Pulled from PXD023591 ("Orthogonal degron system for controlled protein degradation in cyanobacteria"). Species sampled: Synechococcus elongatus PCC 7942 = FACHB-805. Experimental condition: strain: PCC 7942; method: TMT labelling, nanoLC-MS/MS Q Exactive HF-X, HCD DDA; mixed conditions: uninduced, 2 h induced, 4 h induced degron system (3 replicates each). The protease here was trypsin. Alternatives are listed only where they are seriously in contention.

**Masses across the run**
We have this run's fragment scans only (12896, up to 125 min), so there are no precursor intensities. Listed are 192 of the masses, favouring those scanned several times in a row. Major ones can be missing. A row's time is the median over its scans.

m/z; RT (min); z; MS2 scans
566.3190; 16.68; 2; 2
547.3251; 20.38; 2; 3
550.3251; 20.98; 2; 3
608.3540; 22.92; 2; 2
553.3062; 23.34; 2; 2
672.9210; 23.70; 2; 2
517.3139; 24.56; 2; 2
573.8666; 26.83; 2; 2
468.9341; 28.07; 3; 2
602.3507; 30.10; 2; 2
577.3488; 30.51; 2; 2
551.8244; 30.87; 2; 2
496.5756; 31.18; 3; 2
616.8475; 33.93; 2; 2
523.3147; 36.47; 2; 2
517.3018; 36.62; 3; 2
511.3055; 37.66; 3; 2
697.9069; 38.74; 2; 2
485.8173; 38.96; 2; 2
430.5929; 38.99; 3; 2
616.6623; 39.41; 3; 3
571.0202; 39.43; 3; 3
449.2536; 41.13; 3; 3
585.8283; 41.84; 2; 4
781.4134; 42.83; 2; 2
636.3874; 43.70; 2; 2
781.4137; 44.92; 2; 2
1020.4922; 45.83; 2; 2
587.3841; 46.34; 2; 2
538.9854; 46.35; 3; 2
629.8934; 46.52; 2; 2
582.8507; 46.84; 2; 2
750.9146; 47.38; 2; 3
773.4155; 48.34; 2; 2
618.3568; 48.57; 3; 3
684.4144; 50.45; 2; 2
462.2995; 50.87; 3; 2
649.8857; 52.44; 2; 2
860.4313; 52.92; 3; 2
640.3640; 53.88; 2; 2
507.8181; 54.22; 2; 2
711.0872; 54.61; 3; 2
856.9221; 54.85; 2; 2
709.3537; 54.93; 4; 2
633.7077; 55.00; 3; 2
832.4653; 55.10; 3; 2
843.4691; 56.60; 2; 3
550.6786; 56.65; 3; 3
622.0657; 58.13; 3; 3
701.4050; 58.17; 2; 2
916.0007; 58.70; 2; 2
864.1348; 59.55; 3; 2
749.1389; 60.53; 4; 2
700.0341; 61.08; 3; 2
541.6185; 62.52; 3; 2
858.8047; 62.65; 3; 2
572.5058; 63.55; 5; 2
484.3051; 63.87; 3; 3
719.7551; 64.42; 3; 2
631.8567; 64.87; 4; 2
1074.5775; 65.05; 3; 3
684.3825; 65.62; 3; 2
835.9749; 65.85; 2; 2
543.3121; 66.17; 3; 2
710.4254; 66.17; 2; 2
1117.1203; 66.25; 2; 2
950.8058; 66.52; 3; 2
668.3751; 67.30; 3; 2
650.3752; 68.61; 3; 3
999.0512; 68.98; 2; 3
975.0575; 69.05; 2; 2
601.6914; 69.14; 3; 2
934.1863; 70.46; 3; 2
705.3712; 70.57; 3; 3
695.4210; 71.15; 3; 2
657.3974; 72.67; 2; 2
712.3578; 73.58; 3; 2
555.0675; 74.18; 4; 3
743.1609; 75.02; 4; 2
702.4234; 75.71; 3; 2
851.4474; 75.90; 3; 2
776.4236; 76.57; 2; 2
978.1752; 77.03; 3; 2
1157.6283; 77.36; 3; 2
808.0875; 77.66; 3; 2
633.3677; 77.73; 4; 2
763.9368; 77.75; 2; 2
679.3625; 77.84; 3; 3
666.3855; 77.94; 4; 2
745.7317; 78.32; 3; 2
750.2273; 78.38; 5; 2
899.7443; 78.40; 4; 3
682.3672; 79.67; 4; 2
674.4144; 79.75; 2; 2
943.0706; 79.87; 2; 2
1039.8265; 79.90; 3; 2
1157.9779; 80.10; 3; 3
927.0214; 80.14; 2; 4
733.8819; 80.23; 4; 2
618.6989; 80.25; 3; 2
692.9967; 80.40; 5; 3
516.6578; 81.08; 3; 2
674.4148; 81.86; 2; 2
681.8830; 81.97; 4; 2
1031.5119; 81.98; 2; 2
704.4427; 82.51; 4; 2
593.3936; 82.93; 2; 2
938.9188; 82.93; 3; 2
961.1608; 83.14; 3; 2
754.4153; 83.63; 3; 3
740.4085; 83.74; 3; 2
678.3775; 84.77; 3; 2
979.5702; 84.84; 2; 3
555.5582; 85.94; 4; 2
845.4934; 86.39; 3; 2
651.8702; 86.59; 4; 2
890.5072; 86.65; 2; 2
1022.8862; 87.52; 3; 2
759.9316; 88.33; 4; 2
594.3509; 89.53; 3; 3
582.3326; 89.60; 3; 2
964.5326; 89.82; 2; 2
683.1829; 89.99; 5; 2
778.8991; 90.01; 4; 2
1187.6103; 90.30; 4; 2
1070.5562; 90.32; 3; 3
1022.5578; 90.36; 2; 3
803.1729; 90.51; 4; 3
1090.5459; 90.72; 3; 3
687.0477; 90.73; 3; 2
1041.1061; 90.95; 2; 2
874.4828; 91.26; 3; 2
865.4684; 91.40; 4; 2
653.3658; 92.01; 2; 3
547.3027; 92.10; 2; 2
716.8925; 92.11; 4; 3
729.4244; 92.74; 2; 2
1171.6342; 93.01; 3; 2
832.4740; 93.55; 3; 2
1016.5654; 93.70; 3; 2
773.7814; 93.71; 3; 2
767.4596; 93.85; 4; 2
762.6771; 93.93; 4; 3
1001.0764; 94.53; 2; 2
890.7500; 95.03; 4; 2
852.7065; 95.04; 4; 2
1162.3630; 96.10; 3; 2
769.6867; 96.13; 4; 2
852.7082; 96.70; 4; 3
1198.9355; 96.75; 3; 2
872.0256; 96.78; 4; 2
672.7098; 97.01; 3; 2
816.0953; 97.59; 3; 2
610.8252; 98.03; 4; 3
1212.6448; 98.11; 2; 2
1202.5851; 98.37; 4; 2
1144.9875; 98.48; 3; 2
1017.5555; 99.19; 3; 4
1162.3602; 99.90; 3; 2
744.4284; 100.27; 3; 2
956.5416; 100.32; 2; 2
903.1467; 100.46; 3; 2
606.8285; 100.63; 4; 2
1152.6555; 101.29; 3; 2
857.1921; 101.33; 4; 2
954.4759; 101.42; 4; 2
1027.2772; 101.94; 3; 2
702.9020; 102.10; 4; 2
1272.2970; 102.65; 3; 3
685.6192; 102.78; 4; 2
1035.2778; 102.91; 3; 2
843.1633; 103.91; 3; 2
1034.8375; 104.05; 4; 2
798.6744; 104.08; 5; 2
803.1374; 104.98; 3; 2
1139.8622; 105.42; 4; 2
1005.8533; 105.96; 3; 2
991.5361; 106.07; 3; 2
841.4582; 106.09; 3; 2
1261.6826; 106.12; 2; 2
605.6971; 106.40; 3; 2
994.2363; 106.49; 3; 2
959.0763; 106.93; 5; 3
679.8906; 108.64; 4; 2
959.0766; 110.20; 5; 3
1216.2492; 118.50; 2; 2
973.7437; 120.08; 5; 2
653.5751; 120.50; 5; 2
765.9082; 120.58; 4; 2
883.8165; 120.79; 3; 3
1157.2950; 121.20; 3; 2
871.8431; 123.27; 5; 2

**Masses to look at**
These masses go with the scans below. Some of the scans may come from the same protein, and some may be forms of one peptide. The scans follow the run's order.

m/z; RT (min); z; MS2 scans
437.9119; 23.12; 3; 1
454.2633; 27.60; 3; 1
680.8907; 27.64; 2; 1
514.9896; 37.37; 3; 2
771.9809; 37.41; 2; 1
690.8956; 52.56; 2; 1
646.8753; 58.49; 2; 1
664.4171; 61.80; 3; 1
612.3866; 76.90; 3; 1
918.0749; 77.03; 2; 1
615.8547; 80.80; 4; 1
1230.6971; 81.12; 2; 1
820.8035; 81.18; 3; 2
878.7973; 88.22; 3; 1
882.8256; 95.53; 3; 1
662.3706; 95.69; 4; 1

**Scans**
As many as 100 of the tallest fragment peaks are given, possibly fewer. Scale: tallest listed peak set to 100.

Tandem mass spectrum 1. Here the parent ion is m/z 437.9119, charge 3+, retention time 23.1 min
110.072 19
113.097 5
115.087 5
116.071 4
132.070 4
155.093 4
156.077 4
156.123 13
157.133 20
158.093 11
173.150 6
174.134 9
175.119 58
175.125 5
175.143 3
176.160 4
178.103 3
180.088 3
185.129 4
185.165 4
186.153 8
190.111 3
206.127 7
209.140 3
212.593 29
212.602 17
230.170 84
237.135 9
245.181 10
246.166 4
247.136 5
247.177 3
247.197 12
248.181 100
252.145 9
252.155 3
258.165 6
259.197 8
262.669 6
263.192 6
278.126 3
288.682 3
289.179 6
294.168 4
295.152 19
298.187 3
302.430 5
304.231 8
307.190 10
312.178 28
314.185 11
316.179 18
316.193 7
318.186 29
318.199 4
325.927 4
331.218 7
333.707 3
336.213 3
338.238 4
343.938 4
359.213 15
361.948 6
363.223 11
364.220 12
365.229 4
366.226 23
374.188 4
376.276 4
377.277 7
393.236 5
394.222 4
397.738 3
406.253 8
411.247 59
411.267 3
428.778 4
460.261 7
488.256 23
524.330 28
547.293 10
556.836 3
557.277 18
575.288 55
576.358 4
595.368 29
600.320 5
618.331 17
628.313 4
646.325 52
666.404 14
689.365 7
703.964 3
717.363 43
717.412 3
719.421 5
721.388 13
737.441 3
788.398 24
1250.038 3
Annotated peaks: 175.119 y1 | 312.178 y2 | 411.247 y3 | 206.127 y3^2+ | 524.330 y4 | 262.669 y4^2+ | 595.368 y5 | 298.187 y5^2+ | 666.404 y6 | 333.707 y6^2+ | 737.441 y7 | 359.213 b1 | 488.256 b2 | 575.288 b3 | 646.325 b4 | 717.363 b5 | 788.398 b6 | 158.093 y1-NH3 | 294.168 y2-H2O | 295.152 y2-NH3 | 393.236 y3-H2O | 394.222 y3-NH3 | 557.277 b3-H2O | 628.313 b4-H2O | 331.218 a1 | 460.261 a2 | 547.293 a3 | 618.331 a4 | 689.365 a5 | 157.133 AI-CO internal | 185.129 AI internal | 209.140 VH-CO internal | 237.135 VH internal | 110.072 immonium H | 230.170 cleaved tag
First choice: (+229.16)-EESAAAIVHR
Conf.: confident, 99%
From: Large ribosomal subunit protein uL4 (rplD, Q31L08)

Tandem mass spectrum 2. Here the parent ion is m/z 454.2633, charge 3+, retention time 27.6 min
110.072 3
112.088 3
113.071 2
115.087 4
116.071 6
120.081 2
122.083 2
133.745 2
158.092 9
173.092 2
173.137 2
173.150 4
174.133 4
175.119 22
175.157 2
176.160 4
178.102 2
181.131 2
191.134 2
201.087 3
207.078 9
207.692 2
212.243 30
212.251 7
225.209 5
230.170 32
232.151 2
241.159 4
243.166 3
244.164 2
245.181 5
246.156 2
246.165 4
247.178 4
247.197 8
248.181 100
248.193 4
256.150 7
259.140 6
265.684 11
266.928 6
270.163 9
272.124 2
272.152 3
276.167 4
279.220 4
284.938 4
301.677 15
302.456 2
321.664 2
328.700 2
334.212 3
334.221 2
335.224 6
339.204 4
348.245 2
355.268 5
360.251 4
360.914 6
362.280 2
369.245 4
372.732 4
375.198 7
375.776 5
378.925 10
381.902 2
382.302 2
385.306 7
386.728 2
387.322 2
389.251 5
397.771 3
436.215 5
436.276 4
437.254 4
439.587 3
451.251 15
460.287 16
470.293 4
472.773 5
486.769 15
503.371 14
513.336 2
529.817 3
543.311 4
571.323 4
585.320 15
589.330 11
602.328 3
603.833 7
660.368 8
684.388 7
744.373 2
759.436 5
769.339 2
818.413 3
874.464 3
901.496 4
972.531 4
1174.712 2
Annotated peaks: 175.119 y1 | 276.167 y2 | 389.251 y3 | 460.287 y4 | 589.330 y5 | 660.368 y6 | 759.436 y7 | 874.464 y8 | 244.164 b2^2+ | 301.677 b3^2+ | 386.728 b5^2+ | 901.496 b6 | 451.251 b6^2+ | 972.531 b7 | 486.769 b7^2+ | 543.311 b8^2+ | 158.092 y1-NH3 | 259.140 y2-NH3 | 571.323 y5-H2O | 470.293 b2-NH3 | 585.320 b3-NH3 | 684.388 b4-NH3 | 272.124 AEA internal | 112.088 immonium R-NH3 | 230.170 cleaved tag
First choice: (+229.16)-TRDVAEALTR
Conf.: confident, 99%
From: Large ribosomal subunit protein uL4 (rplD, Q31L08)

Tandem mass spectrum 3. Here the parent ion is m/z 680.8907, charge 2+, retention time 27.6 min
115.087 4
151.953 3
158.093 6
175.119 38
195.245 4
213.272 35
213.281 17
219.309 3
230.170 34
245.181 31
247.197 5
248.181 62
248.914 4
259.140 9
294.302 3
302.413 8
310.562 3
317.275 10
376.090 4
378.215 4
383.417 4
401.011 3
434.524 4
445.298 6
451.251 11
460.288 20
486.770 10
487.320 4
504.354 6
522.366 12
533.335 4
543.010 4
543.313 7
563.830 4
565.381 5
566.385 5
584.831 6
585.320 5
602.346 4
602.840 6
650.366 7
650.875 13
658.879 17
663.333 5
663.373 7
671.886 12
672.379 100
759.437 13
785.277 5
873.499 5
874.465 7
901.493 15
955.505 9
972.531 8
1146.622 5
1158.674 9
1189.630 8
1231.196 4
Same neutral mass as scan 2, at another charge and at about the same time. Recurring here: that scan's b6^2+, b7, b7^2+, b8^2+, y1, y4, y7 and y8.
Annotated peaks: 175.119 y1 | 460.288 y4 | 759.437 y7 | 874.465 y8 | 487.320 b2 | 602.346 b3 | 901.493 b6 | 451.251 b6^2+ | 972.531 b7 | 486.770 b7^2+ | 543.313 b8^2+ | 158.093 y1-NH3 | 259.140 y2-NH3 | 585.320 b3-NH3 | 378.215 b5-NH3^2+ | 955.505 b7-NH3 | 584.831 b9-H2O^2+ | 873.499 a6 | 671.886 prec-H2O^2+ | 672.379 prec-NH3^2+ | 230.170 cleaved tag
First choice: (+229.16)-TRDVAEALTR
Conf.: confident, 99%
From: Large ribosomal subunit protein uL4 (rplD, Q31L08)

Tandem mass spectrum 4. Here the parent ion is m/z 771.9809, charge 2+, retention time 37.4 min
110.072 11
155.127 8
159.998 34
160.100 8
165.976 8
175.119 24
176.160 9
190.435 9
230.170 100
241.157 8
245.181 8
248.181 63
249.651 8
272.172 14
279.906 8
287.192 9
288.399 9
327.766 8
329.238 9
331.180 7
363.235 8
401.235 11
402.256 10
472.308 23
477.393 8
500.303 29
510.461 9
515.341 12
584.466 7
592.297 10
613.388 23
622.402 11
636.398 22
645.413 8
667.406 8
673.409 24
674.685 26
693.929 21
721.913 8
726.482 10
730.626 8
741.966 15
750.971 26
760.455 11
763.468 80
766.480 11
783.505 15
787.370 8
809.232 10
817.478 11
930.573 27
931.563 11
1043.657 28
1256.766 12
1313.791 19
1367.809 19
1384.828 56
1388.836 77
Annotated peaks: 175.119 y1 | 272.172 y2 | 726.482 y4 | 783.505 y5 | 930.573 y6 | 1043.657 y7 | 1256.766 y10 | 287.192 b1 | 401.235 b3 | 500.303 b4 | 613.388 b5 | 760.455 b6 | 817.478 b7 | 636.398 b9^2+ | 766.480 y5-NH3 | 472.308 a4 | 763.468 prec-NH3^2+ | 230.170 cleaved tag
First choice: (+229.16)-GGGVIFGPK(+229.16)PR
Conf.: confident, 99%
From: Large ribosomal subunit protein uL4 (rplD, Q31L08)

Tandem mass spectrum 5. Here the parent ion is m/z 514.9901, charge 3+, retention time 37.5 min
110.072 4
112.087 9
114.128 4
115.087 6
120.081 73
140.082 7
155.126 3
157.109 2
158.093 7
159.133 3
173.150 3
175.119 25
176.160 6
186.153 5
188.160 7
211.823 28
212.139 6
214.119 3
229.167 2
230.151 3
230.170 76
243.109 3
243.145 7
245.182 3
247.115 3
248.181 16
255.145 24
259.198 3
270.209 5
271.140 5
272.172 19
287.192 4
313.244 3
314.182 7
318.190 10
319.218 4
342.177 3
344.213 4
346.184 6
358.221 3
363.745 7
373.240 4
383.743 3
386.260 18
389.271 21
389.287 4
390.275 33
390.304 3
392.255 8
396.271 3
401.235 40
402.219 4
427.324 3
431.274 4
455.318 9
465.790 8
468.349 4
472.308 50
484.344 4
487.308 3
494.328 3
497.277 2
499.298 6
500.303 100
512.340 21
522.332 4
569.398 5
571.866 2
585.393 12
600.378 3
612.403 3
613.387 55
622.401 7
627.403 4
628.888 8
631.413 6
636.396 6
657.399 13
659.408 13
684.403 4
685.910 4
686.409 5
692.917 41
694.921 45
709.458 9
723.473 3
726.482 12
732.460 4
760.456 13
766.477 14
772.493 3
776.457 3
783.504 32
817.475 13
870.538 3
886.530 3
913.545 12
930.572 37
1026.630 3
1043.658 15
Same neutral mass as scan 4, in a different charge state and at about the same time. Shared peaks include scan 4's b7, b9^2+, y1, y2, y4, y5, y6 and y7.
Annotated peaks: 175.119 y1 | 272.172 y2 | 726.482 y4 | 363.745 y4^2+ | 783.504 y5 | 392.255 y5^2+ | 930.572 y6 | 465.790 y6^2+ | 1043.658 y7 | 522.332 y7^2+ | 571.866 y8^2+ | 600.378 y9^2+ | 628.888 y10^2+ | 287.192 b1 | 344.213 b2 | 401.235 b3 | 500.303 b4 | 613.387 b5 | 760.456 b6 | 817.475 b7 | 636.396 b9^2+ | 157.109 y1-H2O | 158.093 y1-NH3 | 255.145 y2-NH3 | 612.403 y3-NH3 | 709.458 y4-NH3 | 766.477 y5-NH3 | 383.743 y5-NH3^2+ | 913.545 y6-NH3 | 1026.630 y7-NH3 | 259.198 a1 | 373.240 a3 | 472.308 a4 | 585.393 a5 | 732.460 a6 | 214.119 GGV internal | 427.324 PK(+229.16)-CO internal | 455.318 PK(+229.16) internal | 512.340 GPK(+229.16) internal | 659.408 FGPK(+229.16) internal | 112.087 immonium R-NH3 | 120.081 immonium F | 230.170 cleaved tag
First choice: (+229.16)-GGGVIFGPK(+229.16)PR
Conf.: confident, 99%
From: Large ribosomal subunit protein uL4 (rplD, Q31L08)

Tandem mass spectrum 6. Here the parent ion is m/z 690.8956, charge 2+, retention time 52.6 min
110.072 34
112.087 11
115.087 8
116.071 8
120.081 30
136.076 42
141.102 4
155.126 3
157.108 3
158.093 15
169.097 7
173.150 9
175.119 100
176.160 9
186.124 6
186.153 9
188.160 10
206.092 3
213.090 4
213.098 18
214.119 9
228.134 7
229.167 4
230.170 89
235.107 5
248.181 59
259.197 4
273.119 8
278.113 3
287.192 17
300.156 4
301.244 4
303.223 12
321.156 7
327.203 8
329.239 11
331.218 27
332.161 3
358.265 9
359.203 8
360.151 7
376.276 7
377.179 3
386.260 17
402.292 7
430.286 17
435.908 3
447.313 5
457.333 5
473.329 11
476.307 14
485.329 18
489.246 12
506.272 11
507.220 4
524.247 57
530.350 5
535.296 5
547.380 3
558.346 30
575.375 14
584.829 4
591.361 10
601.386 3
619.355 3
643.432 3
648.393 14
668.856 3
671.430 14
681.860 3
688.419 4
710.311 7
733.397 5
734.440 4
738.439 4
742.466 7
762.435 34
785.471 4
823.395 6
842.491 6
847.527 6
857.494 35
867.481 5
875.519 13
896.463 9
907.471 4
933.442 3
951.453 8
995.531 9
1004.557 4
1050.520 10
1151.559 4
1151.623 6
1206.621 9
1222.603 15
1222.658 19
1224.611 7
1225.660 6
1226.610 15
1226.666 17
Annotated peaks: 175.119 y1 | 506.272 y4 | 619.355 y5 | 733.397 y6 | 896.463 y7 | 995.531 y8 | 287.192 b1 | 386.260 b2 | 485.329 b3 | 648.393 b4 | 762.435 b5 | 875.519 b6 | 157.108 y1-H2O | 158.093 y1-NH3 | 321.156 y2-NH3 | 489.246 y4-NH3 | 259.197 a1 | 358.265 a2 | 457.333 a3 | 734.440 a5 | 847.527 a6 | 332.161 PAY internal | 112.087 immonium R-NH3 | 136.076 immonium Y | 230.170 cleaved tag
First choice: (+229.16)-GVVYNLPAYR
Conf.: confident, 99%
From: DNA gyrase subunit A (gyrA, Q31RN3)
Probable co-eluting peptide: (+229.16)-TVQLADFSDR, charge 2, m/z 690.87; its peaks: 377.179 y3 | 430.286 b2 | 524.247 y4 | 558.346 b3 | 671.430 b4 | 710.311 y6 | 742.466 b5 | 823.395 y7 | 857.494 b6 | 951.453 y8 | 1004.557 b7 | 1050.520 y9 | 1206.621 b9

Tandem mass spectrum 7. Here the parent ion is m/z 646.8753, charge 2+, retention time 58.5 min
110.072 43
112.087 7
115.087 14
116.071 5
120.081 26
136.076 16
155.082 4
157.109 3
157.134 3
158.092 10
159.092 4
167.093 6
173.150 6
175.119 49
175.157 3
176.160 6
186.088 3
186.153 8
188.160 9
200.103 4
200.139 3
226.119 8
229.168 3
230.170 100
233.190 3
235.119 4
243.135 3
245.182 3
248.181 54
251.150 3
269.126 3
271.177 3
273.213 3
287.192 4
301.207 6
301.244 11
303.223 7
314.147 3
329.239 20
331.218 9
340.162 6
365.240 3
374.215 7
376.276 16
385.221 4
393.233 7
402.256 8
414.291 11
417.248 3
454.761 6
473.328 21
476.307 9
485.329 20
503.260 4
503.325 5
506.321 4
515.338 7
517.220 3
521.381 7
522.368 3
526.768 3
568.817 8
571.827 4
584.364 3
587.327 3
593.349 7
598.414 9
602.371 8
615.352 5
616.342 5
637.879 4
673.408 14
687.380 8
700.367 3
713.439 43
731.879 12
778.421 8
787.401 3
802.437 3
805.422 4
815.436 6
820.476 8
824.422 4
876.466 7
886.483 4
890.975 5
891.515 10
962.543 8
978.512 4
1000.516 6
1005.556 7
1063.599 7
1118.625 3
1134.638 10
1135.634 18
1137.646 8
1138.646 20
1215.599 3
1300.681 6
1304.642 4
Annotated peaks: 175.119 y1 | 778.421 y7 | 962.543 y9 | 331.218 b1 | 402.256 b2 | 515.338 b3 | 602.371 b4 | 673.408 b5 | 820.476 b6 | 891.515 b7 | 1005.556 b8 | 157.109 y1-H2O | 158.092 y1-NH3 | 271.177 y2-NH3 | 385.221 y3-NH3 | 584.364 b4-H2O | 303.223 a1 | 637.879 prec-H2O^2+ | 112.087 immonium R-NH3 | 120.081 immonium F | 230.170 cleaved tag
First choice: (+229.16)-TALSAFANIR
Conf.: fairly confident, 90%
From: DNA gyrase subunit A (gyrA, Q31RN3)

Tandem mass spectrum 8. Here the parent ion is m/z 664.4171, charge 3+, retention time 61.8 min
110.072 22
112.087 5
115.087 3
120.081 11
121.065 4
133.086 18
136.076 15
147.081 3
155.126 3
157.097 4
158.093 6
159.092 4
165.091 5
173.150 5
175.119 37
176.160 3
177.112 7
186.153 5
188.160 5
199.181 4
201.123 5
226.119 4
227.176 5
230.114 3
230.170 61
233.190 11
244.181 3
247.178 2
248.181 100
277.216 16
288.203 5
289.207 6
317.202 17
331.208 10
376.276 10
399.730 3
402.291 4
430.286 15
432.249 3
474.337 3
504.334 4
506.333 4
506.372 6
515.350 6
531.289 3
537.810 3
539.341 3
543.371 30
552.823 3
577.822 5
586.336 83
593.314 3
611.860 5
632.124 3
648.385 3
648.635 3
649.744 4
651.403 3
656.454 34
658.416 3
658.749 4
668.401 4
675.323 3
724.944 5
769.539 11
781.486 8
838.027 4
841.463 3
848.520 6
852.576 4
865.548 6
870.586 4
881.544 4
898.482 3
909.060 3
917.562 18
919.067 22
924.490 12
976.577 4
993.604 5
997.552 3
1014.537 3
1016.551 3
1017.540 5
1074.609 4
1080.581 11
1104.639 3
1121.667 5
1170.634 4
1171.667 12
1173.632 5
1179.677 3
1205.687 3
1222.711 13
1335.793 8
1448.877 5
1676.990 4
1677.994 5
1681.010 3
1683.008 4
Annotated peaks: 175.119 y1 | 865.548 y5 | 993.604 y6 | 1121.667 y7 | 1222.711 y8 | 611.860 y8^2+ | 1335.793 y9 | 668.401 y9^2+ | 1448.877 y10 | 724.944 y10^2+ | 781.486 y11^2+ | 838.027 y12^2+ | 317.202 b1 | 430.286 b2 | 543.371 b3 | 656.454 b4 | 769.539 b5 | 870.586 b6 | 158.093 y1-NH3 | 515.350 y2-NH3 | 848.520 y5-NH3 | 976.577 y6-NH3 | 1104.639 y7-NH3 | 552.823 y7-NH3^2+ | 1205.687 y8-NH3 | 852.576 b6-H2O | 289.207 a1 | 402.291 a2 | 658.416 prec-H2O^3+ | 658.749 prec-NH3^3+ | 112.087 immonium R-NH3 | 136.076 immonium Y | 230.170 cleaved tag
First choice: (+229.16)-SILLLTQQGYIK(+229.16)R
Conf.: confident, 99%
From: DNA gyrase subunit A (gyrA, Q31RN3)

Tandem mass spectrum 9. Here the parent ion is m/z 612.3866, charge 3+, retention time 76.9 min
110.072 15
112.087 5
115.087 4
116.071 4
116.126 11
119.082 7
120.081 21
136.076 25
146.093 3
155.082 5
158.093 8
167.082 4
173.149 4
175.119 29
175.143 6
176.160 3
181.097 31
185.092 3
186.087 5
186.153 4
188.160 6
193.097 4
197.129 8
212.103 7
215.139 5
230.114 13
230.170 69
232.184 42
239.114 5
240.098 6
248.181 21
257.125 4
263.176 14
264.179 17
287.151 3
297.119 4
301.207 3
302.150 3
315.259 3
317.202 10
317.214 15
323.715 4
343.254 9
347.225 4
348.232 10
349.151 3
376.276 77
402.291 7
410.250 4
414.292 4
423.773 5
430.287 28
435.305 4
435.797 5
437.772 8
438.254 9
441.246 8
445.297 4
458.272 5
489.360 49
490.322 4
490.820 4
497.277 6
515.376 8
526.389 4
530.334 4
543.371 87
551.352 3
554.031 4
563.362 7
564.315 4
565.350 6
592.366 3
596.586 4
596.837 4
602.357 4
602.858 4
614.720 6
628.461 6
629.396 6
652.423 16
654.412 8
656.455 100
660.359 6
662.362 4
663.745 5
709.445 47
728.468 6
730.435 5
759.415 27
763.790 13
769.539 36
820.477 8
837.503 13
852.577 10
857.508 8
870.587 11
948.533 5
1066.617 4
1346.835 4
Against scan 8, the neutral mass is about 156.09 Da lighter. Shared peaks include scan 8's b1, b2, b3, b4, b5 and b6. Moved by the same mass: that scan's y5 to 709.445 (y4 here), y6 to 837.503 (y5 here), y8 to 1066.617 (y7 here).
Annotated peaks: 376.276 y1 | 489.360 y2 | 652.423 y3 | 709.445 y4 | 837.503 y5 | 1066.617 y7 | 317.202 b1 | 430.287 b2 | 543.371 b3 | 656.455 b4 | 769.539 b5 | 870.587 b6 | 820.477 y5-NH3 | 948.533 y6-NH3 | 852.577 b6-H2O | 402.291 a2 | 515.376 a3 | 628.461 a4 | 158.093 QG-CO internal | 186.087 QG internal | 197.129 LT-H2O internal | 212.103 TQ-H2O internal | 215.139 LT internal | 230.114 TQ internal | 257.125 QQ internal | 349.151 QGY internal | 136.076 immonium Y | 230.170 cleaved tag
First choice: (+229.16)-SILLLTQQGYIK(+229.16)
Conf.: confident, 99%
From: DNA gyrase subunit A (gyrA, Q31RN3)

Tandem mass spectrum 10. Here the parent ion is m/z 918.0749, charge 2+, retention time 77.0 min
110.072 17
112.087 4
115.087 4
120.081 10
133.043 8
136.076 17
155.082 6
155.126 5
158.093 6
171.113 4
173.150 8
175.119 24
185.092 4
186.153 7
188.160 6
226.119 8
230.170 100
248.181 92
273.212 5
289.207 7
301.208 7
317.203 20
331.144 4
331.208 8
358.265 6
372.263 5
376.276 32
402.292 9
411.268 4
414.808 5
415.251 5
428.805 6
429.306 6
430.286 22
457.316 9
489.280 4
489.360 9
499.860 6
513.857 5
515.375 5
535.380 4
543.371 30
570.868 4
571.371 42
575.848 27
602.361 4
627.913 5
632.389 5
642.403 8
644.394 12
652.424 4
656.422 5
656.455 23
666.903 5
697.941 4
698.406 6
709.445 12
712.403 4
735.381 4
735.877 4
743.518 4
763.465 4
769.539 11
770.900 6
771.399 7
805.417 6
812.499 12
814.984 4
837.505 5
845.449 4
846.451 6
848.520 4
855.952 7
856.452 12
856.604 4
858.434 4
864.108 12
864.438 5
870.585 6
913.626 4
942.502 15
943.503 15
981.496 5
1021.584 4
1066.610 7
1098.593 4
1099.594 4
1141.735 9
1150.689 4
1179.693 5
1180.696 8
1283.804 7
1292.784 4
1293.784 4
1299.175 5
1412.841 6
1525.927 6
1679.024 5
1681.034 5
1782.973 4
Same neutral mass as scan 9, in a different charge state and at about the same time. The peaks in common include that scan's b5, b6, y1, y2, y3, y4, y5 and y7.
Annotated peaks: 376.276 y1 | 489.360 y2 | 652.424 y3 | 709.445 y4 | 837.505 y5 | 1066.610 y7 | 1179.693 y8 | 1292.784 y9 | 317.203 b1 | 430.286 b2 | 543.371 b3 | 656.455 b4 | 769.539 b5 | 870.585 b6 | 358.265 y1-H2O | 289.207 a1 | 402.292 a2 | 515.375 a3 | 136.076 immonium Y | 230.170 cleaved tag | 1293.784 y9 iso1
First choice: (+229.16)-SILLLTQQGYIK(+229.16)
Conf.: confident, 99%
From: DNA gyrase subunit A (gyrA, Q31RN3)

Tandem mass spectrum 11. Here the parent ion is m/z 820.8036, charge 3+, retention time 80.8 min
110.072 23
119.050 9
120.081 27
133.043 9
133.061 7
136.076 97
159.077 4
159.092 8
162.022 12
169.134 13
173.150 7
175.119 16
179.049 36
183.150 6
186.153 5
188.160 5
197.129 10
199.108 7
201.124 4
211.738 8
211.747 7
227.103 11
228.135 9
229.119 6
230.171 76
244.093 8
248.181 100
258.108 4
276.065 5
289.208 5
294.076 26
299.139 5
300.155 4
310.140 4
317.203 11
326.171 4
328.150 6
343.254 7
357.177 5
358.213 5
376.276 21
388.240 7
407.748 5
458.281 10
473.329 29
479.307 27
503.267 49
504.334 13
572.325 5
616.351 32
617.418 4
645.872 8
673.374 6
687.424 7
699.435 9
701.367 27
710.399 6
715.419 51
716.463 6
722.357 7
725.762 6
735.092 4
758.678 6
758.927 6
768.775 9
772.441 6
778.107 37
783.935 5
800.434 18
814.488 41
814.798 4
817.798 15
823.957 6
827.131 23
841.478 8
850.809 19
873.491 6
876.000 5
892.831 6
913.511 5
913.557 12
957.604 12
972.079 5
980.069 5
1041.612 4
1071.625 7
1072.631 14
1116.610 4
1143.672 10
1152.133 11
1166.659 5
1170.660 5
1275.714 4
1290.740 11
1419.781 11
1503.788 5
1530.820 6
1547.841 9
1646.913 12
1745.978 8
Annotated peaks: 376.276 y1 | 473.329 y2 | 716.463 y4 | 957.604 y6 | 479.307 y6^2+ | 1072.631 y7 | 1143.672 y8 | 1290.740 y9 | 645.872 y9^2+ | 1419.781 y10 | 710.399 y10^2+ | 1547.841 y11 | 1646.913 y12 | 823.957 y12^2+ | 1745.978 y13 | 873.491 y13^2+ | 317.203 b1 | 388.240 b2 | 503.267 b3 | 616.351 b4 | 715.419 b5 | 814.488 b6 | 913.557 b7 | 1041.612 b8 | 1170.660 b9 | 1503.788 b12 | 699.435 y4-NH3 | 1530.820 y11-NH3 | 289.208 a1 | 687.424 a5 | 814.798 prec-H2O^3+ | 300.155 ADL internal | 357.177 VQE internal | 120.081 immonium F | 230.171 cleaved tag
First choice: (+229.16)-SADLVVVQEFADQISRPK(+229.16)
Conf.: confident, 99%
From: Large ribosomal subunit protein uL4 (rplD, Q31L08)

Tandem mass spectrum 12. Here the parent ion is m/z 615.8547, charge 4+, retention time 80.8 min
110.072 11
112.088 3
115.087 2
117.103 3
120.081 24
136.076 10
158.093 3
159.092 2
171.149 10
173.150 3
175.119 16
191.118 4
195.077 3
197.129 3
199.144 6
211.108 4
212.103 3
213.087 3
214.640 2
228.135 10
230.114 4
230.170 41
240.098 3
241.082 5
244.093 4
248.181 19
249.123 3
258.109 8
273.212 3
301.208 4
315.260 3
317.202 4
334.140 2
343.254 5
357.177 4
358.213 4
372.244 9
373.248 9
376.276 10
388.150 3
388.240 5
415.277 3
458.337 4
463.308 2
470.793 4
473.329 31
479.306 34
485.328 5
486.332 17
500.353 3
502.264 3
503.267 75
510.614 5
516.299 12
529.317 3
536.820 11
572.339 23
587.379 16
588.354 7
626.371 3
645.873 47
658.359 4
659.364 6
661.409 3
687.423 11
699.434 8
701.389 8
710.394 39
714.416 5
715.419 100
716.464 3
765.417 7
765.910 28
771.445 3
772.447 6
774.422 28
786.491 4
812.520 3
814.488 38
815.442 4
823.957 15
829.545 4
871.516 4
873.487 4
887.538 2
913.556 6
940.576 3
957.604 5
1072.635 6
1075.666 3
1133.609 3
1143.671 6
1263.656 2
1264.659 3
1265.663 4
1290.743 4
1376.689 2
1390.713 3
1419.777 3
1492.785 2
The same neutral mass as scan 11, at another charge and at about the same time. Shared peaks include that scan's y7, y8, y9, y9^2+, y10, y10^2+, y12^2+ and y13^2+.
Annotated peaks: 376.276 y1 | 473.329 y2 | 716.464 y4 | 829.545 y5 | 415.277 y5^2+ | 957.604 y6 | 479.306 y6^2+ | 1072.635 y7 | 536.820 y7^2+ | 358.213 y7^3+ | 1143.671 y8 | 572.339 y8^2+ | 1290.743 y9 | 645.873 y9^2+ | 1419.777 y10 | 710.394 y10^2+ | 774.422 y11^2+ | 823.957 y12^2+ | 873.487 y13^2+ | 317.202 b1 | 388.240 b2 | 503.267 b3 | 715.419 b5 | 814.488 b6 | 913.556 b7 | 699.434 y4-NH3 | 812.520 y5-NH3 | 940.576 y6-NH3 | 470.793 y6-NH3^2+ | 701.389 y10-H2O^2+ | 765.417 y11-H2O^2+ | 765.910 y11-NH3^2+ | 815.442 y12-NH3^2+ | 687.423 a5 | 786.491 a6 | 171.149 VV-CO internal | 199.144 VV internal | 228.135 VQ internal | 230.114 QE-CO internal | 240.098 QE-H2O internal | 244.093 DQ internal | 258.109 QE internal | 334.140 FAD internal | 357.177 VQE internal | 112.088 immonium R-NH3 | 120.081 immonium F | 230.170 cleaved tag
First choice: (+229.16)-SADLVVVQEFADQISRPK(+229.16)
Conf.: confident, 99%
From: Large ribosomal subunit protein uL4 (rplD, Q31L08)

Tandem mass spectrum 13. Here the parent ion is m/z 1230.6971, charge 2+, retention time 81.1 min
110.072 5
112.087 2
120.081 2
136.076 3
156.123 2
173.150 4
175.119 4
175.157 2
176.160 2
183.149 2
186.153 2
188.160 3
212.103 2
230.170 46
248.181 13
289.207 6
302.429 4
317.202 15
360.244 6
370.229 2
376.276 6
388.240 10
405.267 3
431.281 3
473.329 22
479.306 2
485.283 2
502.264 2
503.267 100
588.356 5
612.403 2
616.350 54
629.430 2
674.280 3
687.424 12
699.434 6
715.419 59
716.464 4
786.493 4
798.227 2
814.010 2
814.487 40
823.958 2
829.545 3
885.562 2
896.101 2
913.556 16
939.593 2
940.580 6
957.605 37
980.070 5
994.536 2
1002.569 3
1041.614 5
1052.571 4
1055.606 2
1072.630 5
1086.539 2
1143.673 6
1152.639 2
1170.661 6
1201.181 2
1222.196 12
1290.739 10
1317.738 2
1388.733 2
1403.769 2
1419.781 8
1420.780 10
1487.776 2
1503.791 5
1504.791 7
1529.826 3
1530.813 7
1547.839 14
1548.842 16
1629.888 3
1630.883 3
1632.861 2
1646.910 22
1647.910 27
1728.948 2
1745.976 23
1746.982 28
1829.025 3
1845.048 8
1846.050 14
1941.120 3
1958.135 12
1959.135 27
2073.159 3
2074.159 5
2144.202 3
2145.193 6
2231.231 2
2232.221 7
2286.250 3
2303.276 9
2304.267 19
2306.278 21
Same neutral mass as scan 11, at another charge and at about the same time. Recurring here: scan 11's y7, y8, y9, y10, y11, y12, y12^2+ and y13.
Annotated peaks: 376.276 y1 | 473.329 y2 | 629.430 y3 | 716.464 y4 | 829.545 y5 | 957.605 y6 | 1072.630 y7 | 1143.673 y8 | 1290.739 y9 | 1419.781 y10 | 1547.839 y11 | 1646.910 y12 | 823.958 y12^2+ | 1745.976 y13 | 1845.048 y14 | 1958.135 y15 | 2073.159 y16 | 2144.202 y17 | 317.202 b1 | 388.240 b2 | 503.267 b3 | 616.350 b4 | 715.419 b5 | 814.487 b6 | 913.556 b7 | 1041.614 b8 | 1170.661 b9 | 1317.738 b10 | 1503.791 b12 | 994.536 b16^2+ | 612.403 y3-NH3 | 699.434 y4-NH3 | 939.593 y6-H2O | 940.580 y6-NH3 | 1055.606 y7-NH3 | 1529.826 y11-H2O | 1530.813 y11-NH3 | 1629.888 y12-NH3 | 1728.948 y13-NH3 | 370.229 b2-H2O | 1152.639 b9-H2O | 289.207 a1 | 360.244 a2 | 588.356 a4 | 687.424 a5 | 786.493 a6 | 885.562 a7 | 485.283 QISR internal | 112.087 immonium R-NH3 | 120.081 immonium F | 230.170 cleaved tag | 1420.780 y10 iso1 | 1504.791 b12 iso1 | 1548.842 y11 iso1 | 1630.883 y12-NH3 iso1 | 1647.910 y12 iso1 | 1746.982 y13 iso1 | 1846.050 y14 iso1 | 1959.135 y15 iso1 | 2074.159 y16 iso1 | 2145.193 y17 iso1
First choice: (+229.16)-SADLVVVQEFADQISRPK(+229.16)
Conf.: confident, 99%
From: Large ribosomal subunit protein uL4 (rplD, Q31L08)

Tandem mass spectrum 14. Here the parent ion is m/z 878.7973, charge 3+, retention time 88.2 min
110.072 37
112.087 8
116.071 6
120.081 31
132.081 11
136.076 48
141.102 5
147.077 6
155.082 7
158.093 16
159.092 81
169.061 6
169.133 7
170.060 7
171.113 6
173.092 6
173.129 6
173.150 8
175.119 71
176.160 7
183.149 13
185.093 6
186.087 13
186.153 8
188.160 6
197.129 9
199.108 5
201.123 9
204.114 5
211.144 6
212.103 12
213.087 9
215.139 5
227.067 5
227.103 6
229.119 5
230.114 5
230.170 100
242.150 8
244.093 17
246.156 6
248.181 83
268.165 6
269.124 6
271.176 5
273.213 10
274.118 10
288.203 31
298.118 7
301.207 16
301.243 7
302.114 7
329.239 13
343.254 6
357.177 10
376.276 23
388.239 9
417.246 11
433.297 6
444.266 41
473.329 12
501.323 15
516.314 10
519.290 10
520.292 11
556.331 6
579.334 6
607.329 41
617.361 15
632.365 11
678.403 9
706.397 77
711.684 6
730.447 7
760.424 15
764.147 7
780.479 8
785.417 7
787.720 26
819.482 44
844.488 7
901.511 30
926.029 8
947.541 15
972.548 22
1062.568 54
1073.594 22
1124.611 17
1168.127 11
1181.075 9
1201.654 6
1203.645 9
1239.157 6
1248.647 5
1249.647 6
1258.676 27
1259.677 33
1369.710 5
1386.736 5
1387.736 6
Annotated peaks: 175.119 y1 | 288.203 y2 | 417.246 y3 | 516.314 y4 | 617.361 y5 | 730.447 y6 | 844.488 y7 | 901.511 y8 | 972.548 y9 | 1073.594 y10 | 1201.654 y11 | 1258.676 y12 | 1386.736 y13 | 329.239 b1 | 444.266 b2 | 607.329 b3 | 706.397 b4 | 819.482 b5 | 947.541 b6 | 1062.568 b7 | 1248.647 b8 | 158.093 y1-NH3 | 271.176 y2-NH3 | 1369.710 y13-NH3 | 301.243 a1 | 579.334 a3 | 678.403 a4 | 155.082 TA-H2O internal | 173.092 TA internal | 173.129 TV-CO internal | 186.087 QG internal | 197.129 IT-H2O internal | 201.123 TV internal | 212.103 QT-H2O internal | 215.139 IT internal | 229.119 VE internal | 230.114 QT internal | 242.150 IQ internal | 244.093 QD internal | 274.118 DW-CO internal | 302.114 DW internal | 357.177 IQD internal | 112.087 immonium R-NH3 | 136.076 immonium Y | 159.092 immonium W | 230.170 cleaved tag | 1249.647 b8 iso1 | 1259.677 y12 iso1 | 1387.736 y13 iso1
First choice: (+229.16)-VDYVIQDWQGQTAGNITVELR
Conf.: confident, 99%
From: Large ribosomal subunit protein uL4 (rplD, Q31L08)

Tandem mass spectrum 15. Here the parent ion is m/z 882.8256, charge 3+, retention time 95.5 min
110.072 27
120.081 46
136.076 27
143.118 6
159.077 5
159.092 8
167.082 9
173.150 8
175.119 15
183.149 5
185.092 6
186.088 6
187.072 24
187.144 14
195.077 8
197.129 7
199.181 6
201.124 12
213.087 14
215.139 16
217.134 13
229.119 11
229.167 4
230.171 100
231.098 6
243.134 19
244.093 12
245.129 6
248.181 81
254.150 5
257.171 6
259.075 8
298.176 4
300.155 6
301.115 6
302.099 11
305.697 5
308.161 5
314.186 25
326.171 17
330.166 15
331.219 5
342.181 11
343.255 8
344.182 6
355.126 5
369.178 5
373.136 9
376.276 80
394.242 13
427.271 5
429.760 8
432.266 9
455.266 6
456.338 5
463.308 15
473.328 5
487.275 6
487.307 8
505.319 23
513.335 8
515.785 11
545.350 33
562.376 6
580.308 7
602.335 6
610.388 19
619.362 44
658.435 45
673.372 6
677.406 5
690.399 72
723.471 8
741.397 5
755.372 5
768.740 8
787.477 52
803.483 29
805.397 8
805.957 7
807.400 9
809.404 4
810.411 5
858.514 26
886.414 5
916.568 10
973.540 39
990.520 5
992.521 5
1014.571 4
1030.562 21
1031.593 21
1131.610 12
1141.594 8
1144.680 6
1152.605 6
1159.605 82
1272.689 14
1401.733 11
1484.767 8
Annotated peaks: 376.276 y1 | 505.319 y2 | 619.362 y3 | 690.399 y4 | 803.483 y5 | 916.568 y6 | 1031.593 y7 | 1144.680 y8 | 331.219 b1 | 432.266 b2 | 545.350 b3 | 658.435 b4 | 787.477 b5 | 858.514 b6 | 973.540 b7 | 1030.562 b8 | 1159.605 b9 | 1272.689 b10 | 1401.733 b11 | 487.307 y2-H2O | 602.335 y3-NH3 | 673.372 y4-NH3 | 1014.571 y7-NH3 | 1141.594 b9-H2O | 1484.767 b12-H2O | 1131.610 a9 | 159.077 AD-CO internal | 186.088 AN internal | 187.072 AD internal | 187.144 TL-CO internal | 197.129 TL-H2O internal | 201.124 ID-CO internal | 213.087 ET-H2O internal | 215.139 TL internal | 229.119 ID internal | 231.098 ET internal | 243.134 LE internal | 244.093 NE internal | 300.155 GEL internal | 302.099 DGE internal | 326.171 LET-H2O internal | 330.166 TID internal | 344.182 LET internal | 373.136 EADG internal | 230.171 cleaved tag
First choice: (+229.16)-TTLLEADGELETIDLIANEK(+229.16)
Conf.: confident, 99%
From: DNA gyrase subunit A (gyrA, Q31RN3)

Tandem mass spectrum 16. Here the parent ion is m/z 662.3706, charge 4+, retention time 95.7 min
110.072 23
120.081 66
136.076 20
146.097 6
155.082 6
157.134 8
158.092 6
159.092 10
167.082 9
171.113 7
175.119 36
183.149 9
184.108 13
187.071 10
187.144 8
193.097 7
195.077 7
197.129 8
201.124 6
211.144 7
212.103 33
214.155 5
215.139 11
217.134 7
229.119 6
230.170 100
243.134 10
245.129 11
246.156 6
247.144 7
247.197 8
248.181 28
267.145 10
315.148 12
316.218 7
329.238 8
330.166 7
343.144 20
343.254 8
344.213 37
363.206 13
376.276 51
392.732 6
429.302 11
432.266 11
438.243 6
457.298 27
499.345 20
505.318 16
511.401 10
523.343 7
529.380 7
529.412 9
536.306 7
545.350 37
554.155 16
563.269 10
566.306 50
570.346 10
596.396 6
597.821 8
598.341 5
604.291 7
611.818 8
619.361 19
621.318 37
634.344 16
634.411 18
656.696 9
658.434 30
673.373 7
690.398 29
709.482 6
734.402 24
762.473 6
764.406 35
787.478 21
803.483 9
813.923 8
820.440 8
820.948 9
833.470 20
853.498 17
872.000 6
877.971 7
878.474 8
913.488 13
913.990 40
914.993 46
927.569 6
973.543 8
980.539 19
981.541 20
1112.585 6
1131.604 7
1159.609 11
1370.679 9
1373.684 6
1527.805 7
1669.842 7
Same neutral mass as scan 15, in a different charge state and at about the same time. Recurring here: that scan's b5, b7, b9, y1, y2, y3, y4 and y5.
Annotated peaks: 376.276 y1 | 505.318 y2 | 619.361 y3 | 690.398 y4 | 803.483 y5 | 432.266 b2 | 545.350 b3 | 658.434 b4 | 787.478 b5 | 973.543 b7 | 1159.609 b9 | 673.373 y4-NH3 | 1131.604 a9 | 230.170 cleaved tag
First choice: (+229.16)-TTLLEADGELETIDLIANEK(+229.16)
Conf.: confident, 99%
From: DNA gyrase subunit A (gyrA, Q31RN3)

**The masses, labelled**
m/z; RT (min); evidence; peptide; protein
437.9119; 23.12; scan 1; (+229.16)-EESAAAIVHR; rplD
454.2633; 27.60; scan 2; (+229.16)-TRDVAEALTR; rplD
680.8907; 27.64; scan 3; (+229.16)-TRDVAEALTR; rplD
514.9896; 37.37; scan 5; (+229.16)-GGGVIFGPK(+229.16)PR; rplD
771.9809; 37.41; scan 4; (+229.16)-GGGVIFGPK(+229.16)PR; rplD
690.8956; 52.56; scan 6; (+229.16)-GVVYNLPAYR; gyrA
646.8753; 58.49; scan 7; (+229.16)-TALSAFANIR; gyrA
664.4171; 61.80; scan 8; (+229.16)-SILLLTQQGYIK(+229.16)R; gyrA
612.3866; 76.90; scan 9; (+229.16)-SILLLTQQGYIK(+229.16); gyrA
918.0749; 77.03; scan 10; (+229.16)-SILLLTQQGYIK(+229.16); gyrA
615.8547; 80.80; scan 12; (+229.16)-SADLVVVQEFADQISRPK(+229.16); rplD
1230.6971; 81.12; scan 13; (+229.16)-SADLVVVQEFADQISRPK(+229.16); rplD
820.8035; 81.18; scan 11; (+229.16)-SADLVVVQEFADQISRPK(+229.16); rplD
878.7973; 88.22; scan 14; (+229.16)-VDYVIQDWQGQTAGNITVELR; rplD
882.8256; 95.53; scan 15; (+229.16)-TTLLEADGELETIDLIANEK(+229.16); gyrA
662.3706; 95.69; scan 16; (+229.16)-TTLLEADGELETIDLIANEK(+229.16); gyrA

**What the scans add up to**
- Scans 1, 2, 3, 4, 5, 11, 12, 13 and 14: 5 peptides of Large ribosomal subunit protein uL4 (rplD, Q31L08). These scans cover residues 2-22, 26-35, 85-95 and 118-145 of its 210 residues.
- Scans 6, 7, 8, 9, 10, 15 and 16: 5 peptides of DNA gyrase subunit A (gyrA, Q31RN3). These scans cover residues 488-520, 566-575 and 627-636 of its 856 residues.